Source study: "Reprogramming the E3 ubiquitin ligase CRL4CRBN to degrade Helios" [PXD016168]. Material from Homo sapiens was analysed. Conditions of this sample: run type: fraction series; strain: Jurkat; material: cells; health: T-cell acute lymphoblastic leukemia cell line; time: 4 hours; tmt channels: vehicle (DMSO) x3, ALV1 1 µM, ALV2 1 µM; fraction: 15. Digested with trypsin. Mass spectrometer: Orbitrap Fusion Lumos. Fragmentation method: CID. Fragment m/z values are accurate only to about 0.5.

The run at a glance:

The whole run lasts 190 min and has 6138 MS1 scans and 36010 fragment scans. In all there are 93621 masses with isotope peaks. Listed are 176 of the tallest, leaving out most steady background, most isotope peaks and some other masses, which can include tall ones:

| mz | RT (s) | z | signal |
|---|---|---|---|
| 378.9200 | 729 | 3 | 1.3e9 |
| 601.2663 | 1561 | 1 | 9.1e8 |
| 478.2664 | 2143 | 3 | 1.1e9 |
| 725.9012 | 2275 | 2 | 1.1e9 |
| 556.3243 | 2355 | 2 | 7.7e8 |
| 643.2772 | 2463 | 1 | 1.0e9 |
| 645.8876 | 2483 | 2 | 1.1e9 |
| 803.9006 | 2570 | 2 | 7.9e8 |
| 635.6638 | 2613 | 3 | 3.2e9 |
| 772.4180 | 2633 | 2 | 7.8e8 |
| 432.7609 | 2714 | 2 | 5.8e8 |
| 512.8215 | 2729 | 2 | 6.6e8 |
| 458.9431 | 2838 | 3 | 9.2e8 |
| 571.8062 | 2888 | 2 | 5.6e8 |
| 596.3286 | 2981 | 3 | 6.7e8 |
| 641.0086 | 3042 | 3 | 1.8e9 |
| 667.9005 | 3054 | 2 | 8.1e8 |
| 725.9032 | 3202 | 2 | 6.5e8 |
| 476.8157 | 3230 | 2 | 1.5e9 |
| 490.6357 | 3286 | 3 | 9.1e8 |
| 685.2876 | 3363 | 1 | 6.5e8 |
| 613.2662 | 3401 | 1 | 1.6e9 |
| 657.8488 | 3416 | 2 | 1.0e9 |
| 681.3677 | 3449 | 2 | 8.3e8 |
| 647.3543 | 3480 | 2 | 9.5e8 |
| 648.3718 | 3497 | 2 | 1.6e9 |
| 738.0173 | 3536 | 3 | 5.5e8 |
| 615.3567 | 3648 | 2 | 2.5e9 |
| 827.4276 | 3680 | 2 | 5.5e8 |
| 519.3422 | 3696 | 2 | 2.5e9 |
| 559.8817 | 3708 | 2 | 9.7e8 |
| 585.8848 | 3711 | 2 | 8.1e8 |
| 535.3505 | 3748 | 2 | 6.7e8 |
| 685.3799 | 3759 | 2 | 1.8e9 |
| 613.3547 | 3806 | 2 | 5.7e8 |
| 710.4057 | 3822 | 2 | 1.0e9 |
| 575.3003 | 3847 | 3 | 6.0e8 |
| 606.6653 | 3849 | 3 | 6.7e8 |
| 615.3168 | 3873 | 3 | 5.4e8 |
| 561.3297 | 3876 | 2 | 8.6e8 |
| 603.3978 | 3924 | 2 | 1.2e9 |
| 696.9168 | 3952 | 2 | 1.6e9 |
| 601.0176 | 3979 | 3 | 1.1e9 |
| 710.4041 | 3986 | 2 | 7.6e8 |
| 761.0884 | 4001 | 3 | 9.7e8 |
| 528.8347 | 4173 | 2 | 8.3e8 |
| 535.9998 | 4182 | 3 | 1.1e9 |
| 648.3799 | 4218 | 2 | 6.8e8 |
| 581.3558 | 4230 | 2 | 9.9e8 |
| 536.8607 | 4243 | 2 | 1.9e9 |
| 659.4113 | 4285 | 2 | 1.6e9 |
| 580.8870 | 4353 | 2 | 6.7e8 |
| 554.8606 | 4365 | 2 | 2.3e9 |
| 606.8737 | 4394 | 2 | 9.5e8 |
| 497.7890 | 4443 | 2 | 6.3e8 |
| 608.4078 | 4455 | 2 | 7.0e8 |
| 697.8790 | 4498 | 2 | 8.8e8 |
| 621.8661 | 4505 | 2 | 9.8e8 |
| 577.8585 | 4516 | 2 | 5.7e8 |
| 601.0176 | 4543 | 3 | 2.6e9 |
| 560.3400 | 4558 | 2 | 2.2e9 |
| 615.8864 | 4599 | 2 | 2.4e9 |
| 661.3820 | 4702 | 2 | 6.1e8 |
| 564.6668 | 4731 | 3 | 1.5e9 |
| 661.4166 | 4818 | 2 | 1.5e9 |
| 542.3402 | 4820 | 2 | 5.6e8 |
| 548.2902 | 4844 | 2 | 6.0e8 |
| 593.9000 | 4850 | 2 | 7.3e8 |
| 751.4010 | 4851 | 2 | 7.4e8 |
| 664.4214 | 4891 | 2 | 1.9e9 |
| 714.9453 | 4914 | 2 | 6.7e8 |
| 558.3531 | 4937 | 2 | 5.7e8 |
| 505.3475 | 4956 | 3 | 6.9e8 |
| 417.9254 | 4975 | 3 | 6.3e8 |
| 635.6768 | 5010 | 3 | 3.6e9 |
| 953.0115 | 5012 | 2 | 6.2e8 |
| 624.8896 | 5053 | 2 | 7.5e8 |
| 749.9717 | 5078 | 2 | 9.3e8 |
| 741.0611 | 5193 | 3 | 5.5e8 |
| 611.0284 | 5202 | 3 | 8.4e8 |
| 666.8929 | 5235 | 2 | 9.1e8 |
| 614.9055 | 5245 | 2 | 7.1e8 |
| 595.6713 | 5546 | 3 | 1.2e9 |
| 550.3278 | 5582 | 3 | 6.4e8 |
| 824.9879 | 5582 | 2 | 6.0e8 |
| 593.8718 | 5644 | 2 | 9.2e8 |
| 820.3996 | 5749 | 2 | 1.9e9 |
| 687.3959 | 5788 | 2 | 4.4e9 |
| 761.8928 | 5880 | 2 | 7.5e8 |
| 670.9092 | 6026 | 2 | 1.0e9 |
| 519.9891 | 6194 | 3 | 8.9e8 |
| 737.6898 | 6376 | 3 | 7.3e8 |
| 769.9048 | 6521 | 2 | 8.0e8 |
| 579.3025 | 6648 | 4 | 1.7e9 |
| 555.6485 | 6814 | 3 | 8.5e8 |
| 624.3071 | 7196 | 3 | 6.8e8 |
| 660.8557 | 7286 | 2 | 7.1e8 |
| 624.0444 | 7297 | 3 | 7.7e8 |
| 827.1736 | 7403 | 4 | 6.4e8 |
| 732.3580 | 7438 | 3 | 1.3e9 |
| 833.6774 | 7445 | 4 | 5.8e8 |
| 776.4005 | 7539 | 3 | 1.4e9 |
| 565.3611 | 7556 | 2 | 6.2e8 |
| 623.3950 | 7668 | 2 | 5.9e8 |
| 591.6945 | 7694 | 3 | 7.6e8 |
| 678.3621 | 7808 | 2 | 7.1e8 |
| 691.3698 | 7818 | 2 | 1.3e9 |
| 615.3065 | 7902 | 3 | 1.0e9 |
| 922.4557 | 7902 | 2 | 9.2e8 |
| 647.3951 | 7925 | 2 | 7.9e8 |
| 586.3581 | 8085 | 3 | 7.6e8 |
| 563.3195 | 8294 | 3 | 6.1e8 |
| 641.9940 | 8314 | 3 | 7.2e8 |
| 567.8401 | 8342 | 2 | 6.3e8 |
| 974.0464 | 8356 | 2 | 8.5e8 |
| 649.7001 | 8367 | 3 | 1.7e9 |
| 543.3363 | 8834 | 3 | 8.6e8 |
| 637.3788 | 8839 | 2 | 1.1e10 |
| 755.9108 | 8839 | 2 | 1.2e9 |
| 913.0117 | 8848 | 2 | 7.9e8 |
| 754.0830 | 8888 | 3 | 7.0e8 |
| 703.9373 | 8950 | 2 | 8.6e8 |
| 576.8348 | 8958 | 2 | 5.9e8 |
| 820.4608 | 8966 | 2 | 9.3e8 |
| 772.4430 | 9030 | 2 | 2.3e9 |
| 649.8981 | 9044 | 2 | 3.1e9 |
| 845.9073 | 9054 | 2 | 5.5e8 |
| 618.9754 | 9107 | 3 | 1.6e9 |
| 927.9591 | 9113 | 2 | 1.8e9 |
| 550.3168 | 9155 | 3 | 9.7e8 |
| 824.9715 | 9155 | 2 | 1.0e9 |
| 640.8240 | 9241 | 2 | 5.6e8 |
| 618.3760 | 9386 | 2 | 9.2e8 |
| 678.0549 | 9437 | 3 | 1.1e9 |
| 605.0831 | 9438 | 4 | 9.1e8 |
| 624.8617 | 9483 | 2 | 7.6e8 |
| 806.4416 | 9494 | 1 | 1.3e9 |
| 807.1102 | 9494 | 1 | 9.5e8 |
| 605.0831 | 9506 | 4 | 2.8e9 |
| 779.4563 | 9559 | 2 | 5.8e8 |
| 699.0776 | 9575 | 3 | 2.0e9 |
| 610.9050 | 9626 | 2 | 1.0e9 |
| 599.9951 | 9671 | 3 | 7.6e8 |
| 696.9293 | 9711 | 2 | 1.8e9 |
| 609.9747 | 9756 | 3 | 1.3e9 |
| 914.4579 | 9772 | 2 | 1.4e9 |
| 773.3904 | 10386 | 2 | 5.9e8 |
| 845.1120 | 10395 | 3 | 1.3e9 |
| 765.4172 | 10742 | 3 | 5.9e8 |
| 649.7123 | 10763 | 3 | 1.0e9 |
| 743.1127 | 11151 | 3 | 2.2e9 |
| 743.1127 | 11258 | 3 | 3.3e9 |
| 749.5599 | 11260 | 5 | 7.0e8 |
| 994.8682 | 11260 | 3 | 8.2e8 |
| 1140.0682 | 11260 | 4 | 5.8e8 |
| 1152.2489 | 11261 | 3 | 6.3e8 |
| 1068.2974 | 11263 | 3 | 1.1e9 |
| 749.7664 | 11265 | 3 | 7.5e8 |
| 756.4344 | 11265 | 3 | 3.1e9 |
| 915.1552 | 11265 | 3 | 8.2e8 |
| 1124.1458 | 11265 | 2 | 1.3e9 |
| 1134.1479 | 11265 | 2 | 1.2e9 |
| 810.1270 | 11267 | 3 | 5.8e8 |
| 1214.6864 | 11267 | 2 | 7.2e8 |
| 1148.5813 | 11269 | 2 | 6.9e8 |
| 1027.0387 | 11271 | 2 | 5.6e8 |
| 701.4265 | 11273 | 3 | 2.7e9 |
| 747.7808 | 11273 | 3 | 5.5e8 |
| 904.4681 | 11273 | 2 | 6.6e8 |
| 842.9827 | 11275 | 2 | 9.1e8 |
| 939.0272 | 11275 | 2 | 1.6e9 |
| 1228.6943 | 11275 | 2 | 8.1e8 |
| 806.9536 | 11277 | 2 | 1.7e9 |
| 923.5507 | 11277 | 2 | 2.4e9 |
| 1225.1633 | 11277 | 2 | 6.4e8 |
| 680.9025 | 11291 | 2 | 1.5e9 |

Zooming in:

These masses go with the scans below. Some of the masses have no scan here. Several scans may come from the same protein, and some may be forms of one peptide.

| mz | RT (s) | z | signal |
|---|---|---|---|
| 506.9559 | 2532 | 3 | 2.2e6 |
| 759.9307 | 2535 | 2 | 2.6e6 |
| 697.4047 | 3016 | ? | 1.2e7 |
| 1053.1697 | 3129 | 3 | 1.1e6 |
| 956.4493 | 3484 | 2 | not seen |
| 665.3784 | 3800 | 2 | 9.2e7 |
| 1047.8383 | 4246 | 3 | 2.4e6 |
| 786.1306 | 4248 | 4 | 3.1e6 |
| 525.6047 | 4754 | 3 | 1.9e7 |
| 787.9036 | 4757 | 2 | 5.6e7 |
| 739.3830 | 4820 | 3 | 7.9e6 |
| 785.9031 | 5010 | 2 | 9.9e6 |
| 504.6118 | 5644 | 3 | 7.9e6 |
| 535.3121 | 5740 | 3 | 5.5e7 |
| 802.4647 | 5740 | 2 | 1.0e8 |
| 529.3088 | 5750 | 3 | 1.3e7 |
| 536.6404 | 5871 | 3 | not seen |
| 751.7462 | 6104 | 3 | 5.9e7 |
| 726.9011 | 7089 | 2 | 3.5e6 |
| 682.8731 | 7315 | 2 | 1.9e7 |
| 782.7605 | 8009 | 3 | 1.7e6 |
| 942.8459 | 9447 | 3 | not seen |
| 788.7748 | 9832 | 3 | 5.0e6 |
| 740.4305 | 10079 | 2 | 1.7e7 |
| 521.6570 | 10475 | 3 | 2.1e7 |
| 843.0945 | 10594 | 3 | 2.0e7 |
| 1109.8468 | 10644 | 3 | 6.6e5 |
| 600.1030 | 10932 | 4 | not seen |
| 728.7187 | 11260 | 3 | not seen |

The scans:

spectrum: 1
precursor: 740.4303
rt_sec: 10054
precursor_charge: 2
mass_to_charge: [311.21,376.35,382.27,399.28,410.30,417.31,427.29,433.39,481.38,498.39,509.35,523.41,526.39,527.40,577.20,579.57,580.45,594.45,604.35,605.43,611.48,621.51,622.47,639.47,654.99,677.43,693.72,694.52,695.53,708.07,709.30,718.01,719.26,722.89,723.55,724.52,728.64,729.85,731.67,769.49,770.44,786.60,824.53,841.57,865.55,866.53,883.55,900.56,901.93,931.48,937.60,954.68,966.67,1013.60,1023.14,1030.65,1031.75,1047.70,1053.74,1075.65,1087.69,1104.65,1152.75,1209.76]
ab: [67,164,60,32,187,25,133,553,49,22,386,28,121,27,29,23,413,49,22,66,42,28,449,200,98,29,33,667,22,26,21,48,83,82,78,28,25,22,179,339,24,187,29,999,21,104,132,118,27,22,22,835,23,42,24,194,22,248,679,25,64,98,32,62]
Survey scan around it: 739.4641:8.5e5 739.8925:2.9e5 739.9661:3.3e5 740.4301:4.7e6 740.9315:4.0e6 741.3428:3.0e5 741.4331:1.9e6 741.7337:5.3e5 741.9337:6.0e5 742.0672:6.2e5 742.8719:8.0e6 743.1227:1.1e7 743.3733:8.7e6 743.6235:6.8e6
Ion assignments: 376.35: y1 | 433.39: y2 | 580.45: y3 | 694.52: y4 | 841.57: y5 | 954.68: y6 | 1053.74: y7 | 1152.75: y8 | 1209.76: y9 | 605.43: y9²⁺ | 654.99: y10²⁺ | 427.29: b5 | 526.39: b6 | 639.47: b7 | 786.60: b8 | 900.56: b9 | 1047.70: b10 | 1104.65: b11 | 677.43: y4-NH3 | 824.53: y5-NH3 | 937.60: y6-NH3 | 311.21: b4-NH3 | 410.30: b5-NH3 | 509.35: b6-NH3 | 621.51: b7-H2O | 622.47: b7-NH3 | 769.49: b8-NH3 | 883.55: b9-NH3 | 1030.65: b10-NH3 | 1087.69: b11-NH3 | 399.28: a5 | 498.39: a6 | 611.48: a7 | 731.67: precursor-H2O²⁺ | 695.53: y4 M+1 | 770.44: b8-NH3 M+1 | 1031.75: b10-NH3 M+1
Shortlist:
* GNVGVVLFNFGK[+229.1629] (0.99)

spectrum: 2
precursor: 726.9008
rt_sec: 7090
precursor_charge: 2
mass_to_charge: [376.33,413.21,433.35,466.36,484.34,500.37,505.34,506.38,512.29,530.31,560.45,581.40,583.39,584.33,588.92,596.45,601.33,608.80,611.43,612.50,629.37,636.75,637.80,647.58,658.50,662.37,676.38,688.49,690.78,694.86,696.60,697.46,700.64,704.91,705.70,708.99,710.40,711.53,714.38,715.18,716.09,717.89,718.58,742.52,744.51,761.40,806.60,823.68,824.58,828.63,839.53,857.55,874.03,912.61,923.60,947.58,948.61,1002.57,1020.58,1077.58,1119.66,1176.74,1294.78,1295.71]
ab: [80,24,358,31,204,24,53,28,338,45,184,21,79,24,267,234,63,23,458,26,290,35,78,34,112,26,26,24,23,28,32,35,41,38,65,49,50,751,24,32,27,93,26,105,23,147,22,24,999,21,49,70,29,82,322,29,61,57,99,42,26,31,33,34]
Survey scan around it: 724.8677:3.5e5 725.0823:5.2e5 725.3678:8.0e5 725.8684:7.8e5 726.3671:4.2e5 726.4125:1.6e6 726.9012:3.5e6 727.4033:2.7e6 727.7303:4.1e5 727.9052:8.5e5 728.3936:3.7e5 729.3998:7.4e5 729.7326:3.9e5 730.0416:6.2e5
Ion assignments: 376.33: y1 | 433.35: y2 | 596.45: y3 | 711.53: y4 | 824.58: y5 | 923.60: y6 | 1119.66: y8 | 560.45: y8²⁺ | 1176.74: y9 | 588.92: y9²⁺ | 530.31: b5 | 629.37: b6 | 742.52: b7 | 857.55: b8 | 1020.58: b9 | 1077.58: b10 | 806.60: y5-H2O | 413.21: b4-H2O | 611.43: b6-H2O | 839.53: b8-H2O | 1002.57: b9-H2O | 512.29: b5-H2O or y7²⁺ | 717.89: precursor-H2O²⁺ | 612.50: b6-H2O M+1
Shortlist:
* EFGPVVIDYGK[+229.1629] (0.99)

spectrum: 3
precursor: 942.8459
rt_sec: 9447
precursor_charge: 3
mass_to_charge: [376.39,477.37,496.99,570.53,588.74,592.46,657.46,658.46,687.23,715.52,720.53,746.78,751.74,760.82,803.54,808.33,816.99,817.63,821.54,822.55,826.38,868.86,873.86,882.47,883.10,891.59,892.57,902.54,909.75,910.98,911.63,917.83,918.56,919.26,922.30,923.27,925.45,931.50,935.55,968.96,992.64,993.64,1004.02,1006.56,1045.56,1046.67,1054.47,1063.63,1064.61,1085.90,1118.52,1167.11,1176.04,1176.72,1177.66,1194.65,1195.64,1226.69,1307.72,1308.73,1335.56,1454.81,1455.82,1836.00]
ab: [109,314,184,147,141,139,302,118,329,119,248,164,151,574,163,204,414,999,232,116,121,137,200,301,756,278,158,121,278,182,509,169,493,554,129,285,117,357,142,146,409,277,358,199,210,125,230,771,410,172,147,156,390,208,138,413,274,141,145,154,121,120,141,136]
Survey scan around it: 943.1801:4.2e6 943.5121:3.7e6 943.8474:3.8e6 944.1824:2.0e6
Ion assignments: 376.39: y1 | 477.37: y2 | 592.46: y3 | 720.53: y4 | 821.54: y5 | 935.55: y6 | 1006.56: y7 | 1063.63: y8 | 1194.65: y9 | 1307.72: y10 | 1454.81: y11 | 826.38: y13²⁺ | 968.96: y16²⁺ | 1085.90: y18²⁺ | 570.53: b3 | 657.46: b4 | 891.59: b6 | 992.64: b7 | 496.99: b7²⁺ | 1176.72: b9 | 687.23: b11²⁺ | 760.82: b12²⁺ | 816.99: b13²⁺ | 882.47: b14²⁺ | 1004.02: b17²⁺ | 1054.47: b18²⁺ | 1118.52: b19²⁺ | 1176.04: b20²⁺ | 803.54: y5-H2O | 1045.56: y8-H2O or b18-NH3²⁺ | 658.46: b4 M+1 | 822.55: y5 M+1 | 892.57: b6 M+1 | 993.64: b7 M+1 | 1064.61: y8 M+1 | 1195.64: y9 M+1
Shortlist:
* [+229.1629]-NILSPHTPSPVFLMGANTQDTK[+229.1629] (0.99)

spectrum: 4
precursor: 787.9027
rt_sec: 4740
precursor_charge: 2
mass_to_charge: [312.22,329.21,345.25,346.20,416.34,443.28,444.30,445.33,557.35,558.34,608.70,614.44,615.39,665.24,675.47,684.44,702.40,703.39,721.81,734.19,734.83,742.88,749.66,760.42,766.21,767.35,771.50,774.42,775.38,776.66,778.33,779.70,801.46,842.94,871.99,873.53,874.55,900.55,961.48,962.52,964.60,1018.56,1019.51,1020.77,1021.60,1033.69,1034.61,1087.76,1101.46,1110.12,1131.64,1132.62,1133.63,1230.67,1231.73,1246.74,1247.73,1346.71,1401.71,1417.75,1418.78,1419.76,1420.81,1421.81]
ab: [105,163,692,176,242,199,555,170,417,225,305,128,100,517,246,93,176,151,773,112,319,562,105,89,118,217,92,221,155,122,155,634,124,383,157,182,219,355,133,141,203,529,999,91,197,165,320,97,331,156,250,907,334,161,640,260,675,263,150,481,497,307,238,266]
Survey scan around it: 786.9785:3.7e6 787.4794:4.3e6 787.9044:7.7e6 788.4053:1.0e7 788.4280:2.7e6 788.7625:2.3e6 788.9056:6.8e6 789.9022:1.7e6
Ion assignments: 329.21: y3 | 443.28: y4 | 702.40: y6 | 801.46: y7 | 961.48: y8 | 1018.56: y9 | 1131.64: y10 | 1230.67: y11 | 345.25: b1 | 444.30: b2 | 557.35: b3 | 614.44: b4 | 774.42: b5 | 873.53: b6 | 1033.69: b7 | 1132.62: b8 | 1246.74: b9 | 312.22: y3-NH3 | 416.34: a2 | 445.33: b2 M+1 | 1133.63: b8 M+1
Shortlist:
* [+229.1629]-DVLGC[+57.0215]VC[+57.0215]VNPGR (0.99)

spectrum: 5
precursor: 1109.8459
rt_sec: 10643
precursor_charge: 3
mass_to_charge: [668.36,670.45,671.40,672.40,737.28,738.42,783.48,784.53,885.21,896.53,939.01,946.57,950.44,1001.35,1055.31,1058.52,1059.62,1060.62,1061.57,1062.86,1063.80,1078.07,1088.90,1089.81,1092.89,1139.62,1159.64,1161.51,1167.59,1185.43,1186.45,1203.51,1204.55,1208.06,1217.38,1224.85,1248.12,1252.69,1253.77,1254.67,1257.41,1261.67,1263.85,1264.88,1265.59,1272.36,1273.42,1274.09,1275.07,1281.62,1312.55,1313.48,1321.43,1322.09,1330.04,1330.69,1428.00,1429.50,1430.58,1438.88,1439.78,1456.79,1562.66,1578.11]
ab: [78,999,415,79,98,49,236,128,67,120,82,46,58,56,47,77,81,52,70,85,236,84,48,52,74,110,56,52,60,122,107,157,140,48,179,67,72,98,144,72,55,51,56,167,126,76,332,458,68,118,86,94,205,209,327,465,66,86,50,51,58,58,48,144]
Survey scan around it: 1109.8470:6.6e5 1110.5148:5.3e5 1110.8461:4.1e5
Ion assignments: 670.45: y6 | 783.48: y7 | 896.53: y8 | 1252.69: y11 | 1062.86: y19²⁺ | 1330.69: y24²⁺ | 668.36: b3 | 1203.51: b8 | 1429.50: b10 | 1273.42: b20²⁺ | 1330.04: b21²⁺ | 1281.62: y24-H3PO4²⁺ | 737.28: b4-H3PO4 | 1185.43: b8-H2O | 1167.59: b19-H3PO4²⁺ | 1322.09: y24-NH3²⁺ or y24-H2O²⁺ | 671.40: y6 M+1 | 738.42: b4-H3PO4 M+1 | 784.53: y7 M+1 | 1186.45: b8-H2O M+1 | 1204.55: b8 M+1 | 1430.58: b10 M+1
Shortlist:
* [+229.1629]-C[+57.0215]YDS[+79.9663]PPSSPEMNNSSINNQLLPVDAIR (0.55)
* [+229.1629]-C[+57.0215]YDSPPSS[+79.9663]PEMNNSSINNQLLPVDAIR (0.20)
* [+229.1629]-C[+57.0215]YDSPPS[+79.9663]SPEMNNSSINNQLLPVDAIR (0.10)
* anything else (0.15)

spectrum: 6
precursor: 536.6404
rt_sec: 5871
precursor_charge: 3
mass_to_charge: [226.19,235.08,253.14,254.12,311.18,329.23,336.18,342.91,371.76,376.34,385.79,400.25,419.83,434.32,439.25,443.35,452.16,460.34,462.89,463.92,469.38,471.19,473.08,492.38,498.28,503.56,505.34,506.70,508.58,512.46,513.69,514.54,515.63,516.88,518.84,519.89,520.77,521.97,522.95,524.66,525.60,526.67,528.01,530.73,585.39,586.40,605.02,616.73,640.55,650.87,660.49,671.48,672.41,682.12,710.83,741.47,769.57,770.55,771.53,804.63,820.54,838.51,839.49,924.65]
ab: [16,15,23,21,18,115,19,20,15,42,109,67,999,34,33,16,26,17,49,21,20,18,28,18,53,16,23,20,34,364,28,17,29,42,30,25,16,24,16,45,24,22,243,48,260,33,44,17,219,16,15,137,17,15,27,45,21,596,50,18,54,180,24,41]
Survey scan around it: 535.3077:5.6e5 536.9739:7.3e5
Ion assignments: 329.23: y3 | 585.39: y6 | 741.47: y8 | 838.51: y9 | 419.83: y9²⁺ | 469.38: y10²⁺ | 671.48: b5 | 770.55: b6 | 385.79: b6²⁺ | 434.32: b7²⁺ | 924.65: b8 | 462.89: b8²⁺ | 512.46: b9²⁺ | 640.55: b12²⁺ | 586.40: y6 M+1 | 672.41: b5 M+1 | 771.53: b6 M+1 | 839.49: y9 M+1
Shortlist:
* [+229.1629]-GLGVDVPGVGQAPGR (0.99)

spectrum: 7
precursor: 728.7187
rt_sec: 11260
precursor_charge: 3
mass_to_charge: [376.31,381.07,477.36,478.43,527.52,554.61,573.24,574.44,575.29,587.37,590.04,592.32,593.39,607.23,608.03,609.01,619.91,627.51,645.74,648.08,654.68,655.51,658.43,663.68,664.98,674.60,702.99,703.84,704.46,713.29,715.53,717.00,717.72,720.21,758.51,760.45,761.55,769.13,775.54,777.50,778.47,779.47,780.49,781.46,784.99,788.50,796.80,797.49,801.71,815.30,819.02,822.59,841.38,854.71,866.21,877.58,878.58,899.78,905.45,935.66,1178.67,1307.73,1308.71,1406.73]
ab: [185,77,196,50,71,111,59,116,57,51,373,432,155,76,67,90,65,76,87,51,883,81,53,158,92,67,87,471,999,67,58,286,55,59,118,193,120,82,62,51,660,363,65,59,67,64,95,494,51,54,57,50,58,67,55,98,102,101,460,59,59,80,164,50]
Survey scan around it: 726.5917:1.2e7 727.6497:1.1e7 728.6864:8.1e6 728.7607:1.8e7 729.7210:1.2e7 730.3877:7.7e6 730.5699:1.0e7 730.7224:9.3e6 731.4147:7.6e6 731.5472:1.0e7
Ion assignments: 376.31: y1 | 477.36: y2 | 592.32: y3 | 778.47: y4 | 877.58: y5 | 527.52: b3 | 658.43: b4 | 935.66: b6 | 554.61: b8²⁺ | 1178.67: b9 | 590.04: b9²⁺ | 1307.73: b10 | 654.68: b10²⁺ | 1406.73: b11 | 703.84: b11²⁺ | 796.80: b12²⁺ | 574.44: y3-H2O | 760.45: y4-H2O | 478.43: y2 M+1 | 575.29: y3-H2O M+1 | 593.39: y3 M+1 | 761.55: y4-H2O M+1 | 779.47: y4 M+1
Shortlist:
* [+229.1629]-LIAMYNDGAEVWDTK[+229.1629] (0.99)

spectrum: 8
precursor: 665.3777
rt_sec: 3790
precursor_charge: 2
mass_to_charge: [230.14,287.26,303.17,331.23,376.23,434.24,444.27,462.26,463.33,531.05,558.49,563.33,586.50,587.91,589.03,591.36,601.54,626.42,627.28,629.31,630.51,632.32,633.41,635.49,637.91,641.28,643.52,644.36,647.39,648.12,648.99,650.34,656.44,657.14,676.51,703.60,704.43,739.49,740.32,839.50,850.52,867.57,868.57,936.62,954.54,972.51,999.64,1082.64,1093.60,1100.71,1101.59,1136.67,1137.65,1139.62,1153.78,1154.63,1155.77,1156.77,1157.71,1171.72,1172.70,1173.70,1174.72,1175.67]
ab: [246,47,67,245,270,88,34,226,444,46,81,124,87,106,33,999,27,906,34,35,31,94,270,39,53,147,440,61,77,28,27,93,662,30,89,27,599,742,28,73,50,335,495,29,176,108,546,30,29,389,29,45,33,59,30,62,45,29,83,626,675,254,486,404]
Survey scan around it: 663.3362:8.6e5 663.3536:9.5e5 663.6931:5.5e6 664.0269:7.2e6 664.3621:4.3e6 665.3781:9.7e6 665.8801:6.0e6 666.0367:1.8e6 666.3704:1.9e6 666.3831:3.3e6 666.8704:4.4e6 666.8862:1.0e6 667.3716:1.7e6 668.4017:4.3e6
Ion assignments: 376.23: y1 | 463.33: y2 | 626.42: y3 | 739.49: y4 | 868.57: y5 | 999.64: y6 | 331.23: b1 | 462.26: b2 | 591.36: b3 | 704.43: b4 | 867.57: b5 | 954.54: b6 | 850.52: y5-H2O | 444.27: b2-H2O | 936.62: b6-H2O | 303.17: a1 | 434.24: a2 | 563.33: a3 | 839.50: a5 | 656.44: precursor-H2O²⁺ | 627.28: y3 M+1 | 740.32: y4 M+1
Shortlist:
* [+229.1629]-TMEIYSK[+229.1629] (0.99)

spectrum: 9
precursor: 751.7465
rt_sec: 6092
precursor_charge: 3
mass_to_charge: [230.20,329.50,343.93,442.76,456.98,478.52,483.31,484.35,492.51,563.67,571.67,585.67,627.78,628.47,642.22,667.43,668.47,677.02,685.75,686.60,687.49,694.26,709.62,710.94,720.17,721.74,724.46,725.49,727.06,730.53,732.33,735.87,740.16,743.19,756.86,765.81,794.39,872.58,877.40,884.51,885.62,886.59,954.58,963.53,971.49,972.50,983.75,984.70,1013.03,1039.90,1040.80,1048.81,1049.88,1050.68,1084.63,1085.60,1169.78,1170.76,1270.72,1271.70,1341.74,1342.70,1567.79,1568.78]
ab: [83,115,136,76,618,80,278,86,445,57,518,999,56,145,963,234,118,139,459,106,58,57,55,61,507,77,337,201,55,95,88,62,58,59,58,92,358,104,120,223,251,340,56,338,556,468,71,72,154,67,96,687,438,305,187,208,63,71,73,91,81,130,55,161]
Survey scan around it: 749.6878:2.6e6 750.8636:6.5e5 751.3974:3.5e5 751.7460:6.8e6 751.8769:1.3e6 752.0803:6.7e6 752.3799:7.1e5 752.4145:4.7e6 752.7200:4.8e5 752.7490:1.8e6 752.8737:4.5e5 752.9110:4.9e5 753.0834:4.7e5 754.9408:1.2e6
Ion assignments: 483.31: y5 | 667.43: y7 | 724.46: y8 | 884.51: y9 | 442.76: y9²⁺ | 971.49: y10 | 1084.63: y11 | 1270.72: y12 | 1341.74: y13 | 735.87: y14²⁺ | 1567.79: y15 | 343.93: b2²⁺ | 456.98: b4²⁺ | 983.75: b5 | 492.51: b5²⁺ | 1169.78: b6 | 585.67: b6²⁺ | 642.22: b7²⁺ | 685.75: b8²⁺ | 765.81: b9²⁺ | 794.39: b10²⁺ | 727.06: y14-H2O²⁺ | 877.40: b12-H2O²⁺ or b12-NH3²⁺ | 484.35: y5 M+1 | 668.47: y7 M+1 | 725.49: y8 M+1
Shortlist:
* [+229.1629]-VK[+229.1629]PEAWLSC[+57.0215]GPSPGPGR (0.99)

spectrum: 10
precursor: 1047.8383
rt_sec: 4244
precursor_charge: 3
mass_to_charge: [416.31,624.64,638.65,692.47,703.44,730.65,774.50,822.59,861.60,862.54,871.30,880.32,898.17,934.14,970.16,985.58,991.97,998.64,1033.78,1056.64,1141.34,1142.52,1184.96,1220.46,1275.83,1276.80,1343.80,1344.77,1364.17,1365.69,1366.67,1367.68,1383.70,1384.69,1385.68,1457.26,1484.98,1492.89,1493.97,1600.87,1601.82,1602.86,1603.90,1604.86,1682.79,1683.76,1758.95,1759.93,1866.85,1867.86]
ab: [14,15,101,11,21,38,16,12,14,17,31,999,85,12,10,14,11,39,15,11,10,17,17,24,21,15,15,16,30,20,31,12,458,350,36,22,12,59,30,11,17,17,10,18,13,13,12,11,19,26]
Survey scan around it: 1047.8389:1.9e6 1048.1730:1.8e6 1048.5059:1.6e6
Ion assignments: 1383.70: y14 | 1682.79: y17 | 1866.85: y19 | 1220.46: y23²⁺ | 416.31: b1 | 703.44: b4 | 774.50: b5 | 1275.83: b8 | 638.65: b8²⁺ | 730.65: b10²⁺ | 1758.95: b13 | 880.32: b13²⁺ | 1366.67: y14-NH3 | 871.30: b13-H2O²⁺ | 1276.80: b8 M+1 | 1367.68: y14-NH3 M+1 | 1384.69: y14 M+1 | 1683.76: y17 M+1 | 1759.93: b13 M+1 | 1867.86: y19 M+1
Shortlist:
* [+229.1629]-WSAEASGK[+229.1629]PSPSDPGSGTATMMNSSSR (0.90)

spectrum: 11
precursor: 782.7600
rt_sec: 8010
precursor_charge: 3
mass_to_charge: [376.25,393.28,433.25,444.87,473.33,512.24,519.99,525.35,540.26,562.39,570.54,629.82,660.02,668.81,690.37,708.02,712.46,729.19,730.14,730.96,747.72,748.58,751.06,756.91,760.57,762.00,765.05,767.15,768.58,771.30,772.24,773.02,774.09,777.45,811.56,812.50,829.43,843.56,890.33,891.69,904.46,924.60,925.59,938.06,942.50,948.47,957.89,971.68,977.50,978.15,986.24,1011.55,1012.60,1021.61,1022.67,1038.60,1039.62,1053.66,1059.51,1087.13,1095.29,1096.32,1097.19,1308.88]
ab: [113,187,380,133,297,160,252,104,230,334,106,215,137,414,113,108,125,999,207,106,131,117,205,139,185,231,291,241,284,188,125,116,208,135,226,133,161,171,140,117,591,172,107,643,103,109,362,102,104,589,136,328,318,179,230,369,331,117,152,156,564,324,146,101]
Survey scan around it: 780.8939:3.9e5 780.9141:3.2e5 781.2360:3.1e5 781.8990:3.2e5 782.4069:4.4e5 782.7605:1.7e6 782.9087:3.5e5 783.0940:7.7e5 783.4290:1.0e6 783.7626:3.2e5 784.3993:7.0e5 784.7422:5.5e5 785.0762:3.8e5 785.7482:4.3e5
Ion assignments: 525.35: y4 | 1038.60: y9 | 519.99: y9²⁺ | 570.54: y10²⁺ | 668.81: y12²⁺ | 768.58: y14²⁺ | 904.46: y17²⁺ | 977.50: y18²⁺ | 393.28: b1 | 540.26: b2 | 924.60: b6 | 1011.55: b7 | 1308.88: b10 | 512.24: a2 | 811.56: b13²⁺ or b5 | 925.59: b6 M+1
Shortlist:
* [+229.1629]-YFPSSLSPVTPSESLPRPR (0.90)

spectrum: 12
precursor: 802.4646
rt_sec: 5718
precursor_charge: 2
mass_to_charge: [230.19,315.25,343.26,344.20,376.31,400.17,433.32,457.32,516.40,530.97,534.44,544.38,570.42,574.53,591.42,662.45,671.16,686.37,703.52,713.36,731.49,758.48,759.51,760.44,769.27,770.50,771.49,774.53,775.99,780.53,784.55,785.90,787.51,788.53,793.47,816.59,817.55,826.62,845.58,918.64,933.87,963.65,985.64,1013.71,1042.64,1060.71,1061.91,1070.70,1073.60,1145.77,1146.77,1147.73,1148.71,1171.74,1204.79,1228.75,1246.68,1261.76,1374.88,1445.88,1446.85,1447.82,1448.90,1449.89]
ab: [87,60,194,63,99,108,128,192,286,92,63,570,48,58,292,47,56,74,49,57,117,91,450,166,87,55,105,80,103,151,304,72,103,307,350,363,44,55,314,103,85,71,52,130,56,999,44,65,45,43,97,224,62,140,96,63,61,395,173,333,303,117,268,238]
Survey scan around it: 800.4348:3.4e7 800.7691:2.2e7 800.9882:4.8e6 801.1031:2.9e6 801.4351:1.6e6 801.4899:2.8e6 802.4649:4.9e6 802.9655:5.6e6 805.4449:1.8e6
Ion assignments: 376.31: y1 | 433.32: y2 | 534.44: y3 | 591.42: y4 | 662.45: y5 | 759.51: y6 | 816.59: y7 | 963.65: y8 | 1060.71: y9 | 530.97: y9²⁺ | 1147.73: y10 | 1204.79: y11 | 1261.76: y12 | 343.26: b1 | 457.32: b3 | 544.38: b4 | 788.53: b6 | 845.58: b7 | 1013.71: b9 | 1070.70: b10 | 1171.74: b11 | 1228.75: b12 | 315.25: a1 | 985.64: a9 | 516.40: a4 or y3-H2O | 793.47: precursor-H2O²⁺ | 760.44: y6 M+1 | 1148.71: y10 M+1
Shortlist:
* [+229.1629]-LGGSPFGPAGTGK[+229.1629] (0.99)

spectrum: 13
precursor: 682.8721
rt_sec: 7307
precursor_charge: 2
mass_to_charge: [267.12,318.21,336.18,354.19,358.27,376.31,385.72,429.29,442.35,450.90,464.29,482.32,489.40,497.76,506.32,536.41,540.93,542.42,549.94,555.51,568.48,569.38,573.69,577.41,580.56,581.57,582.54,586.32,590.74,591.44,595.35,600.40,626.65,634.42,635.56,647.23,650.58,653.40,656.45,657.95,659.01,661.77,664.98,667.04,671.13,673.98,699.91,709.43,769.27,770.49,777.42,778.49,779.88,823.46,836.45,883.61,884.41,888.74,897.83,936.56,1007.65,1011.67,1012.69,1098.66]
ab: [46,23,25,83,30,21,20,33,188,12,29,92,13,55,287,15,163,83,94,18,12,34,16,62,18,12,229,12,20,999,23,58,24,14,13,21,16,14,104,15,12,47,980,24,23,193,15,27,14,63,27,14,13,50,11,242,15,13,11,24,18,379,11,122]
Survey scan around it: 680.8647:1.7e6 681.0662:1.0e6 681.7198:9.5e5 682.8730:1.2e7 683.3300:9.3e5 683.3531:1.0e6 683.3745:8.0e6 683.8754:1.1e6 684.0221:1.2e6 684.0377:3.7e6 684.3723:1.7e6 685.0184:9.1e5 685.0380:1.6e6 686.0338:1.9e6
Ion assignments: 267.12: y2 | 354.19: y3 | 482.32: y4 | 595.35: y5 | 709.43: y6 | 823.46: y7 | 936.56: y8 | 358.27: b1 | 429.29: b2 | 542.42: b3 | 656.45: b4 | 770.49: b5 | 883.61: b6 | 1011.67: b7 | 1098.66: b8 | 336.18: y3-H2O | 464.29: y4-H2O | 577.41: y5-H2O | 673.98: precursor-H2O²⁺ | 884.41: b6 M+1 | 1012.69: b7 M+1
Shortlist:
* [+229.1629]-QALNNLQSTF (0.99)

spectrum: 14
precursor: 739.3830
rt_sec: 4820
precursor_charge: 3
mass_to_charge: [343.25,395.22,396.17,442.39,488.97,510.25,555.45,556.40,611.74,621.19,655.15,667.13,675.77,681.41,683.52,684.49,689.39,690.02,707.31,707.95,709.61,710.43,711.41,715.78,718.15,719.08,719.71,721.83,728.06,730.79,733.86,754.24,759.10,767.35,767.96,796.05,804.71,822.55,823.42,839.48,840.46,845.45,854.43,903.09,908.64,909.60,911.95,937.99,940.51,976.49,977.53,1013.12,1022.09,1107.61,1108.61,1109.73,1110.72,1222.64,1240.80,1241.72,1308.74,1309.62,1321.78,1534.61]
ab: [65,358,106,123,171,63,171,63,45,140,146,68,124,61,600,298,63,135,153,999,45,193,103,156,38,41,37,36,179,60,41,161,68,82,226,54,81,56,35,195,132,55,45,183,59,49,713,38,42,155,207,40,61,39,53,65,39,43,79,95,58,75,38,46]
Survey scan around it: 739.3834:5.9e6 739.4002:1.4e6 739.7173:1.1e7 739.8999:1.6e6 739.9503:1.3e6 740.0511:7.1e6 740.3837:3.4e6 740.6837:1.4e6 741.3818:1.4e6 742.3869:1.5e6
Ion assignments: 395.22: y3 | 510.25: y4 | 710.43: y6 | 839.48: y7 | 976.49: y8 | 488.97: y8²⁺ | 1107.61: y9 | 1308.74: y11 | 655.15: y11²⁺ | 719.08: y12²⁺ | 767.35: y13²⁺ | 343.25: b1 | 442.39: b2 | 555.45: b3 | 683.52: b4 | 908.64: b6 | 1109.73: b8 | 1240.80: b9 | 621.19: b9²⁺ | 689.39: b10²⁺ | 754.24: b11²⁺ | 804.71: b12²⁺ | 911.95: b14²⁺ | 1222.64: b9-H2O | 396.17: y3 M+1 | 556.40: b3 M+1 | 684.49: b4 M+1 | 711.41: y6 M+1 | 840.46: y7 M+1 | 1110.72: b8 M+1
Shortlist:
* [+229.1629]-LVLQPQSNMHETVDGYR (0.99)

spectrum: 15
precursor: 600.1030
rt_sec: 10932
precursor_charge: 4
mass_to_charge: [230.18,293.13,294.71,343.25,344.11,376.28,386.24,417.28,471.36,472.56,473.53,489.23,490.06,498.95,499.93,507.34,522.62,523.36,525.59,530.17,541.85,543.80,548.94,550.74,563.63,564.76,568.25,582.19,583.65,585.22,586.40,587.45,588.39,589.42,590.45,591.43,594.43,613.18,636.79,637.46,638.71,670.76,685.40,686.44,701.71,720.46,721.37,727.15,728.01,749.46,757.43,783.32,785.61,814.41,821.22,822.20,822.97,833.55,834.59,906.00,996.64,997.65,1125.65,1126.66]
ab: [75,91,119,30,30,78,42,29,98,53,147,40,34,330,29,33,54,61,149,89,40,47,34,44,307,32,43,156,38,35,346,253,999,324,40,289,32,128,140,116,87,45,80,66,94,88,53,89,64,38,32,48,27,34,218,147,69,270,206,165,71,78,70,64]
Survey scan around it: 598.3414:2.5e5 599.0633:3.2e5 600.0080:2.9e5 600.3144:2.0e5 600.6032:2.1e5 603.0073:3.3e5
Ion assignments: 376.28: y1 | 588.39: y3 | 294.71: y3²⁺ | 473.53: y4²⁺ | 530.17: y5²⁺ | 636.79: y7²⁺ | 701.71: y8²⁺ | 343.25: b1 | 720.46: b4 | 833.55: b5 | 996.64: b6 | 498.95: b6²⁺ | 1125.65: b7 | 563.63: b7²⁺ | 613.18: b8²⁺ | 727.15: b10²⁺ | 906.00: b11²⁺ | 589.42: y3 M+1 | 721.37: b4 M+1
Shortlist:
* [+229.1629]-IDVYLYEVDIK[+229.1629]PDK[+229.1629] (0.99)

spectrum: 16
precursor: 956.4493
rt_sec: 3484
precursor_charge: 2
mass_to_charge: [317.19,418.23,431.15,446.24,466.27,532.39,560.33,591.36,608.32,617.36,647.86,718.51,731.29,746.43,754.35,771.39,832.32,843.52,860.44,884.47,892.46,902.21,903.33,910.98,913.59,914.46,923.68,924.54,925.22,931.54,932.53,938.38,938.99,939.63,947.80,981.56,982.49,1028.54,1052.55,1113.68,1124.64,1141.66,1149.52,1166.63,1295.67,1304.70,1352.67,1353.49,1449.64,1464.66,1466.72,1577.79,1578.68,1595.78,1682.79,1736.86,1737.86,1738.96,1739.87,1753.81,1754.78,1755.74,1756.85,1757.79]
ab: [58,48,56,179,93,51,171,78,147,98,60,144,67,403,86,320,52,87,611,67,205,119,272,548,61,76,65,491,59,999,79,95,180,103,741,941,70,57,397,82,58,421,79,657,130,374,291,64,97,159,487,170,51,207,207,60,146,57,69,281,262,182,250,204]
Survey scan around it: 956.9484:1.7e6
Ion assignments: 608.32: y4 | 771.39: y5 | 884.47: y6 | 981.56: y7 | 1052.55: y8 | 1166.63: y9 | 1295.67: y10 | 1352.67: y11 | 1466.72: y12 | 1595.78: y13 | 446.24: b2 | 560.33: b3 | 617.36: b4 | 746.43: b5 | 860.44: b6 | 931.54: b7 | 1028.54: b8 | 1141.66: b9 | 1304.70: b10 | 1464.66: b11 | 1577.79: b12 | 1737.86: b13 | 431.15: y3-NH3 | 591.36: y4-NH3 | 754.35: y5-NH3 | 1149.52: y9-NH3 | 1449.64: y12-NH3 | 843.52: b6-NH3 | 913.59: b7-H2O | 914.46: b7-NH3 | 1124.64: b9-NH3 | 418.23: a2 | 532.39: a3 | 718.51: a5 | 832.32: a6 | 1113.68: a9 | 947.80: precursor-H2O²⁺ | 932.53: b7 M+1 | 982.49: y7 M+1 | 1353.49: y11 M+1 | 1738.96: b13 M+1
Shortlist:
* [+229.1629]-SENGENAPIYC[+57.0215]IC[+57.0215]R (0.99)

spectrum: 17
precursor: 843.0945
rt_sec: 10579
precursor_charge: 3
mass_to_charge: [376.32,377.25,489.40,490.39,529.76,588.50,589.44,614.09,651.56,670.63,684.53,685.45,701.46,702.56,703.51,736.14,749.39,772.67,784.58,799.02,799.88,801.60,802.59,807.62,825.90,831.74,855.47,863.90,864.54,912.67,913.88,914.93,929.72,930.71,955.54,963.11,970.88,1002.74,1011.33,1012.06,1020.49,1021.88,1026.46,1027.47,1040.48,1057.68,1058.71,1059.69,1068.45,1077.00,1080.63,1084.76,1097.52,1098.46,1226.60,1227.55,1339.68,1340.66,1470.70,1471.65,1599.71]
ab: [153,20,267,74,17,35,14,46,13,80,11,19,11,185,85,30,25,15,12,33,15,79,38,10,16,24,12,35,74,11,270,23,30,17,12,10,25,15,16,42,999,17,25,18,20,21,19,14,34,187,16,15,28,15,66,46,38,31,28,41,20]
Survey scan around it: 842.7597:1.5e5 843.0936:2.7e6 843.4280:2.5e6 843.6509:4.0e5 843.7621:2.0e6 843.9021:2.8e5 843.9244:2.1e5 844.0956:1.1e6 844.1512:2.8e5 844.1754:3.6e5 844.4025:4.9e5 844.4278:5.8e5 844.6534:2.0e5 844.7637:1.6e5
Ion assignments: 376.32: y1 | 489.40: y2 | 588.50: y3 | 702.56: y4 | 801.60: y5 | 929.72: y6 | 1057.68: y7 | 1026.46: b11 | 1097.52: b12 | 1226.60: b13 | 614.09: b13²⁺ | 1339.68: b14 | 670.63: b14²⁺ | 1470.70: b15 | 736.14: b15²⁺ | 863.90: b17²⁺ | 913.88: b18²⁺ | 1077.00: b21²⁺ | 377.25: y1 M+1 | 490.39: y2 M+1 | 589.44: y3 M+1 | 703.51: y4 M+1 | 802.59: y5 M+1 | 930.71: y6 M+1 | 1027.47: b11 M+1 | 1098.46: b12 M+1 | 1227.55: b13 M+1 | 1340.66: b14 M+1
Shortlist:
* NPGVGNGDDEAAELMQQVNVLK[+229.1629] (0.99)

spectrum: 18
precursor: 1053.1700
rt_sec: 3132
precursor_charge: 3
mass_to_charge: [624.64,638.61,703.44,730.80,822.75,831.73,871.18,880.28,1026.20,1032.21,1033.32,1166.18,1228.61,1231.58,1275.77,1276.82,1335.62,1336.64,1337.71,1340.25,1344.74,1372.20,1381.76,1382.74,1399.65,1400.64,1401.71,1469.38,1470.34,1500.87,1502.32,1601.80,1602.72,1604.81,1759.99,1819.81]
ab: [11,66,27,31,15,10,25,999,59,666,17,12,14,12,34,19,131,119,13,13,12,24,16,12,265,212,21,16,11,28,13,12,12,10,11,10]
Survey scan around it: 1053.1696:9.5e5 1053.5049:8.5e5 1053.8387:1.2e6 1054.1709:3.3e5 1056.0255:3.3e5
Ion assignments: 1399.65: y14 | 1601.80: y16 | 703.44: b4 | 1275.77: b8 | 638.61: b8²⁺ | 730.80: b10²⁺ | 880.28: b13²⁺ | 871.18: b13-H2O²⁺ | 1276.82: b8 M+1 | 1400.64: y14 M+1 | 1602.72: y16 M+1
Shortlist:
* [+229.1629]-WSAEASGK[+229.1629]PSPSDPGSGTATMM[+15.9949]NSSSR (0.50)
* [+229.1629]-WSAEASGK[+229.1629]PSPSDPGSGTATM[+15.9949]MNSSSR (0.40)

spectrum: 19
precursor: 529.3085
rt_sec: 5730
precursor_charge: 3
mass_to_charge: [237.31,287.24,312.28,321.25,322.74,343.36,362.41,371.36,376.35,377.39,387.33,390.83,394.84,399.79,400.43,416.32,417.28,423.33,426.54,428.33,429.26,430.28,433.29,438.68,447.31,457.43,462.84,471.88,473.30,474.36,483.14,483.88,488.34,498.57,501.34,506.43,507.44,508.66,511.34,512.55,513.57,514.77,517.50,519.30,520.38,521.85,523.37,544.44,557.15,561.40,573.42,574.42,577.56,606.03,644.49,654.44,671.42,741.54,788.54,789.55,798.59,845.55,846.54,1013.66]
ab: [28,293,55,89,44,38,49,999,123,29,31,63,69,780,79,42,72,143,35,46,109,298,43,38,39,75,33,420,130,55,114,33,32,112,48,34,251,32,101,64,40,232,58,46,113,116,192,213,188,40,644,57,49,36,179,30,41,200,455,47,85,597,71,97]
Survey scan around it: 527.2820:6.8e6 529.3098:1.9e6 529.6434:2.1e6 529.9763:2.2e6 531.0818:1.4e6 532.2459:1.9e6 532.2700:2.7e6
Against scan 12, the neutral mass is about 18.01 Da lighter. Shared peaks include scan 12's b1, b3, b4, b6, b7, b9, y1 and y2. Moved by the same mass, divided by the ion's charge: scan 12's y4 to 573.42, y5 to 644.49, y6 to 741.54, y7 to 798.59, y9²⁺ to 521.85.
Ion assignments: 376.35: y1 | 433.29: y2 | 573.42: y4 | 287.24: y4²⁺ | 644.49: y5 | 322.74: y5²⁺ | 741.54: y6 | 371.36: y6²⁺ | 798.59: y7 | 399.79: y7²⁺ | 473.30: y8²⁺ | 521.85: y9²⁺ | 343.36: b1 | 400.43: b2 | 457.43: b3 | 544.44: b4 | 321.25: b5²⁺ | 788.54: b6 | 394.84: b6²⁺ | 845.55: b7 | 423.33: b7²⁺ | 471.88: b8²⁺ | 1013.66: b9 | 507.44: b9²⁺ | 577.56: b11²⁺ | 606.03: b12²⁺ | 416.32: y2-NH3 | 462.84: b8-H2O²⁺ | 498.57: b9-H2O²⁺ | 523.37: precursor-H2O³⁺ | 377.39: y1 M+1 | 574.42: y4 M+1 | 789.55: b6 M+1 | 846.54: b7 M+1
Shortlist:
* [+229.1629]-LGGSPFGPAGT[-18.0106]GK[+229.1629] (0.90)

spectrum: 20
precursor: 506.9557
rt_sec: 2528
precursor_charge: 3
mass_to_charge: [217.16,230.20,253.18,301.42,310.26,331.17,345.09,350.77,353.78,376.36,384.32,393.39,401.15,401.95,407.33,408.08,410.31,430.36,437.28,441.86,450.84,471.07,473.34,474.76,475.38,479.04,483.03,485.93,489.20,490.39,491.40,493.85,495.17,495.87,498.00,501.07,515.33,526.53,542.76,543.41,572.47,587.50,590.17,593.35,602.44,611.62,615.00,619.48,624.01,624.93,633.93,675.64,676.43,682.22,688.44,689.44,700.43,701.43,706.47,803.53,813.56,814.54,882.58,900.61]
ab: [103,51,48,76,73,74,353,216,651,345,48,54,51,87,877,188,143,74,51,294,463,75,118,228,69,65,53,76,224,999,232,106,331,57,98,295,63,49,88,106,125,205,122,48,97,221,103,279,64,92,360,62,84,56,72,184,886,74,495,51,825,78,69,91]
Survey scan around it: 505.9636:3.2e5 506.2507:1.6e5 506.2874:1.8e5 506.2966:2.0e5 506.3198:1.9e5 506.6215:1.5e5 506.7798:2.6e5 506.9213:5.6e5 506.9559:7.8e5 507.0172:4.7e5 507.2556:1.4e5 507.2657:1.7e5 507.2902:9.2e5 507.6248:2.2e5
Ion assignments: 376.36: y1 | 490.39: y2 | 619.48: y3 | 310.26: y3²⁺ | 706.47: y4 | 353.78: y4²⁺ | 410.31: y5²⁺ | 587.50: b3 | 700.43: b4 | 350.77: b4²⁺ | 813.56: b5 | 407.33: b5²⁺ | 900.61: b6 | 450.84: b6²⁺ | 572.47: b8²⁺ | 473.34: y2-NH3 | 602.44: y3-NH3 | 688.44: y4-H2O | 689.44: y4-NH3 | 882.58: b6-H2O | 441.86: b6-H2O²⁺ | 501.07: precursor-H2O³⁺ | 491.40: y2 M+1 | 701.43: b4 M+1 | 814.54: b5 M+1
Shortlist:
* [+229.1629]-NQDLISENK[+229.1629] (0.99)

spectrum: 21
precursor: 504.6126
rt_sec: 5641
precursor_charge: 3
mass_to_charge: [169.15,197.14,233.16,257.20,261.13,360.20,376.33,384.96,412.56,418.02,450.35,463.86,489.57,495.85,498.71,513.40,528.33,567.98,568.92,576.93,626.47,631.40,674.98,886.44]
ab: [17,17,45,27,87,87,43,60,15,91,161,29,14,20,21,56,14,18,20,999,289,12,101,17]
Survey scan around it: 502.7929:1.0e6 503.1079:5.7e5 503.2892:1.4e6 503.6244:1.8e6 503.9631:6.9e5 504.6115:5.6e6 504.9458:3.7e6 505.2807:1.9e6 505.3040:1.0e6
Ion assignments: 376.33: y1 | 513.40: y2 | 257.20: y2²⁺ | 626.47: y3 | 463.86: y5²⁺ | 576.93: y7²⁺ | 384.96: y7³⁺ | 418.02: y8³⁺ | 674.98: y9²⁺ | 450.35: y9³⁺ | 261.13: b2 | 360.20: b3 | 886.44: b7 | 568.92: b9²⁺ | 233.16: a2 | 498.71: precursor-H2O³⁺
Shortlist:
* YPVPENWLHK[+229.1629] (0.99)

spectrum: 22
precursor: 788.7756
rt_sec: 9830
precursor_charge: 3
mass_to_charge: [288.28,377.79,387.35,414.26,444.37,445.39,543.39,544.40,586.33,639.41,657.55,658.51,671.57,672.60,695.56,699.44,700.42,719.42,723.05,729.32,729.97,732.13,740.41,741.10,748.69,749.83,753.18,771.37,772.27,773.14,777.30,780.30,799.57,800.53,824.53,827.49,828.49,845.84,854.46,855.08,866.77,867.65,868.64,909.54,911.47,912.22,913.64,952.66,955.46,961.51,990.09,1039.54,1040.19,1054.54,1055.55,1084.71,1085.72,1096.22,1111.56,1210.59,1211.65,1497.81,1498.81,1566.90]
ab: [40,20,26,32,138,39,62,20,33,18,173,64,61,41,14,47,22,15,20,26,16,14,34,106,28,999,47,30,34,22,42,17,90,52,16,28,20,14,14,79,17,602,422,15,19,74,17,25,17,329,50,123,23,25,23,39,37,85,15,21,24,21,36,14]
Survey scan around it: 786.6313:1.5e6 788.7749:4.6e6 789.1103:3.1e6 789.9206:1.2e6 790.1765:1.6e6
Ion assignments: 288.28: y2 | 387.35: y3 | 444.37: y4 | 671.57: y6 | 799.57: y7 | 1084.71: y10 | 1497.81: y15 | 749.83: y15²⁺ | 657.55: b4 | 867.65: b6 | 961.51: b17²⁺ | 1039.54: b19²⁺ | 445.39: y4 M+1 | 658.51: b4 M+1 | 800.53: y7 M+1 | 868.64: b6 M+1
Shortlist:
* [+229.1629]-QLSVPIPGGSN[+0.9840]GDIQQVGVIR (0.75)
* [+229.1629]-QLSVPIPGGSNGDIQ[+0.9840]QVGVIR (0.10)
* anything else (0.15)

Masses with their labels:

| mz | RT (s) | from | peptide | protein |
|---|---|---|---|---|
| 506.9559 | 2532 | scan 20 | [+229.1629]-NQDLISENK[+229.1629] | MIA3 |
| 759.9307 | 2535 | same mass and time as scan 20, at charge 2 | [+229.1629]-NQDLISENK[+229.1629] | MIA3 |
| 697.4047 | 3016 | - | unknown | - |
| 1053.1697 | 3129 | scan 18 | [+229.1629]-WSAEASGK[+229.1629]PSPSDPGSGTATMM[+15.9949]NSSSR (site uncertain) | MIA3 |
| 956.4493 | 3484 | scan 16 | [+229.1629]-SENGENAPIYC[+57.0215]IC[+57.0215]R | CXXC1 |
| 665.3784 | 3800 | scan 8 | [+229.1629]-TMEIYSK[+229.1629] | RFC2 |
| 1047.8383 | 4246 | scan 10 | [+229.1629]-WSAEASGK[+229.1629]PSPSDPGSGTATMMNSSSR | MIA3 |
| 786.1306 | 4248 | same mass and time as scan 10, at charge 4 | [+229.1629]-WSAEASGK[+229.1629]PSPSDPGSGTATMMNSSSR | MIA3 |
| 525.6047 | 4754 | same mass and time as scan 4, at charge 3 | [+229.1629]-DVLGC[+57.0215]VC[+57.0215]VNPGR | POLA2 |
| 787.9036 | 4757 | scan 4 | [+229.1629]-DVLGC[+57.0215]VC[+57.0215]VNPGR | POLA2 |
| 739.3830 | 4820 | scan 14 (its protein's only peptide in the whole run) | [+229.1629]-LVLQPQSNMHETVDGYR | EXOC6 (rests on one peptide) |
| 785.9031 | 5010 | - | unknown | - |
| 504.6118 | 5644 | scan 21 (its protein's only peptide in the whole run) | YPVPENWLHK[+229.1629] | FEN1 (rests on one peptide) |
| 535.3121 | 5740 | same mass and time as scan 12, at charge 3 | [+229.1629]-LGGSPFGPAGTGK[+229.1629] | DYNC1H1 |
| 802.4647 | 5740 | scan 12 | [+229.1629]-LGGSPFGPAGTGK[+229.1629] | DYNC1H1 |
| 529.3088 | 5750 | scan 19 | [+229.1629]-LGGSPFGPAGT[-18.0106]GK[+229.1629] | DYNC1H1 |
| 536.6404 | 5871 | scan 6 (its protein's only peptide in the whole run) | [+229.1629]-GLGVDVPGVGQAPGR | JMJD4 (rests on one peptide) |
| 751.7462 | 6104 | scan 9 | [+229.1629]-VK[+229.1629]PEAWLSC[+57.0215]GPSPGPGR | CD1E |
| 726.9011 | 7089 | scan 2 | EFGPVVIDYGK[+229.1629] | DYNC1H1 |
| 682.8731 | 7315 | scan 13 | [+229.1629]-QALNNLQSTF | RFC2 |
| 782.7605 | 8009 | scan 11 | [+229.1629]-YFPSSLSPVTPSESLPRPR | CXXC1 |
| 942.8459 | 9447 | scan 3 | [+229.1629]-NILSPHTPSPVFLMGANTQDTK[+229.1629] | CD1E |
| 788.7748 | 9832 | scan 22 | [+229.1629]-QLSVPIPGGSN[+0.9840]GDIQQVGVIR (uncertain) | TRIM33, if the peptide is right |
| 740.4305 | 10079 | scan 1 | GNVGVVLFNFGK[+229.1629] | DUT |
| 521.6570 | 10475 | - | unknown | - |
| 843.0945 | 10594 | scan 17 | NPGVGNGDDEAAELMQQVNVLK[+229.1629] | MAPRE1 |
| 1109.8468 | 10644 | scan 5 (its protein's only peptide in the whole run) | [+229.1629]-C[+57.0215]YDS[+79.9663]PPSSPEMNNSSINNQLLPVDAIR (site uncertain) | PALS2 (rests on one peptide) |
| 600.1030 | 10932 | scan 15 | [+229.1629]-IDVYLYEVDIK[+229.1629]PDK[+229.1629] | AGO3 |
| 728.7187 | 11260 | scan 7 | [+229.1629]-LIAMYNDGAEVWDTK[+229.1629] | WDR11 |

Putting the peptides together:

- Scans 2, 12 and 19: 2 peptides of Cytoplasmic dynein 1 heavy chain 1 (DYNC1H1, Q14204). These scans cover residues 1101-1111 and 1900-1912 of its 4646 residues.
- Scans 3 and 9: 2 peptides of T-cell surface glycoprotein CD1e, membrane-associated (CD1E, P15812). These scans cover residues 209-225 and 337-358 of its 388 residues.
- Scans 8 and 13: 2 peptides of Replication factor C subunit 2 (RFC2, P35250). These scans cover residues 157-163 and 231-240 of its 354 residues.
- Scans 10, 18 and 20: 2 peptides of Transport and Golgi organization protein 1 homolog (MIA3, Q5JRA6). These scans cover residues 1300-1308 and 1716-1742 of its 1907 residues.
- Scans 11 and 16: 2 peptides of CXXC-type zinc finger protein 1 (CXXC1, Q9P0U4). These scans cover residues 19-32 and 218-236 of its 656 residues.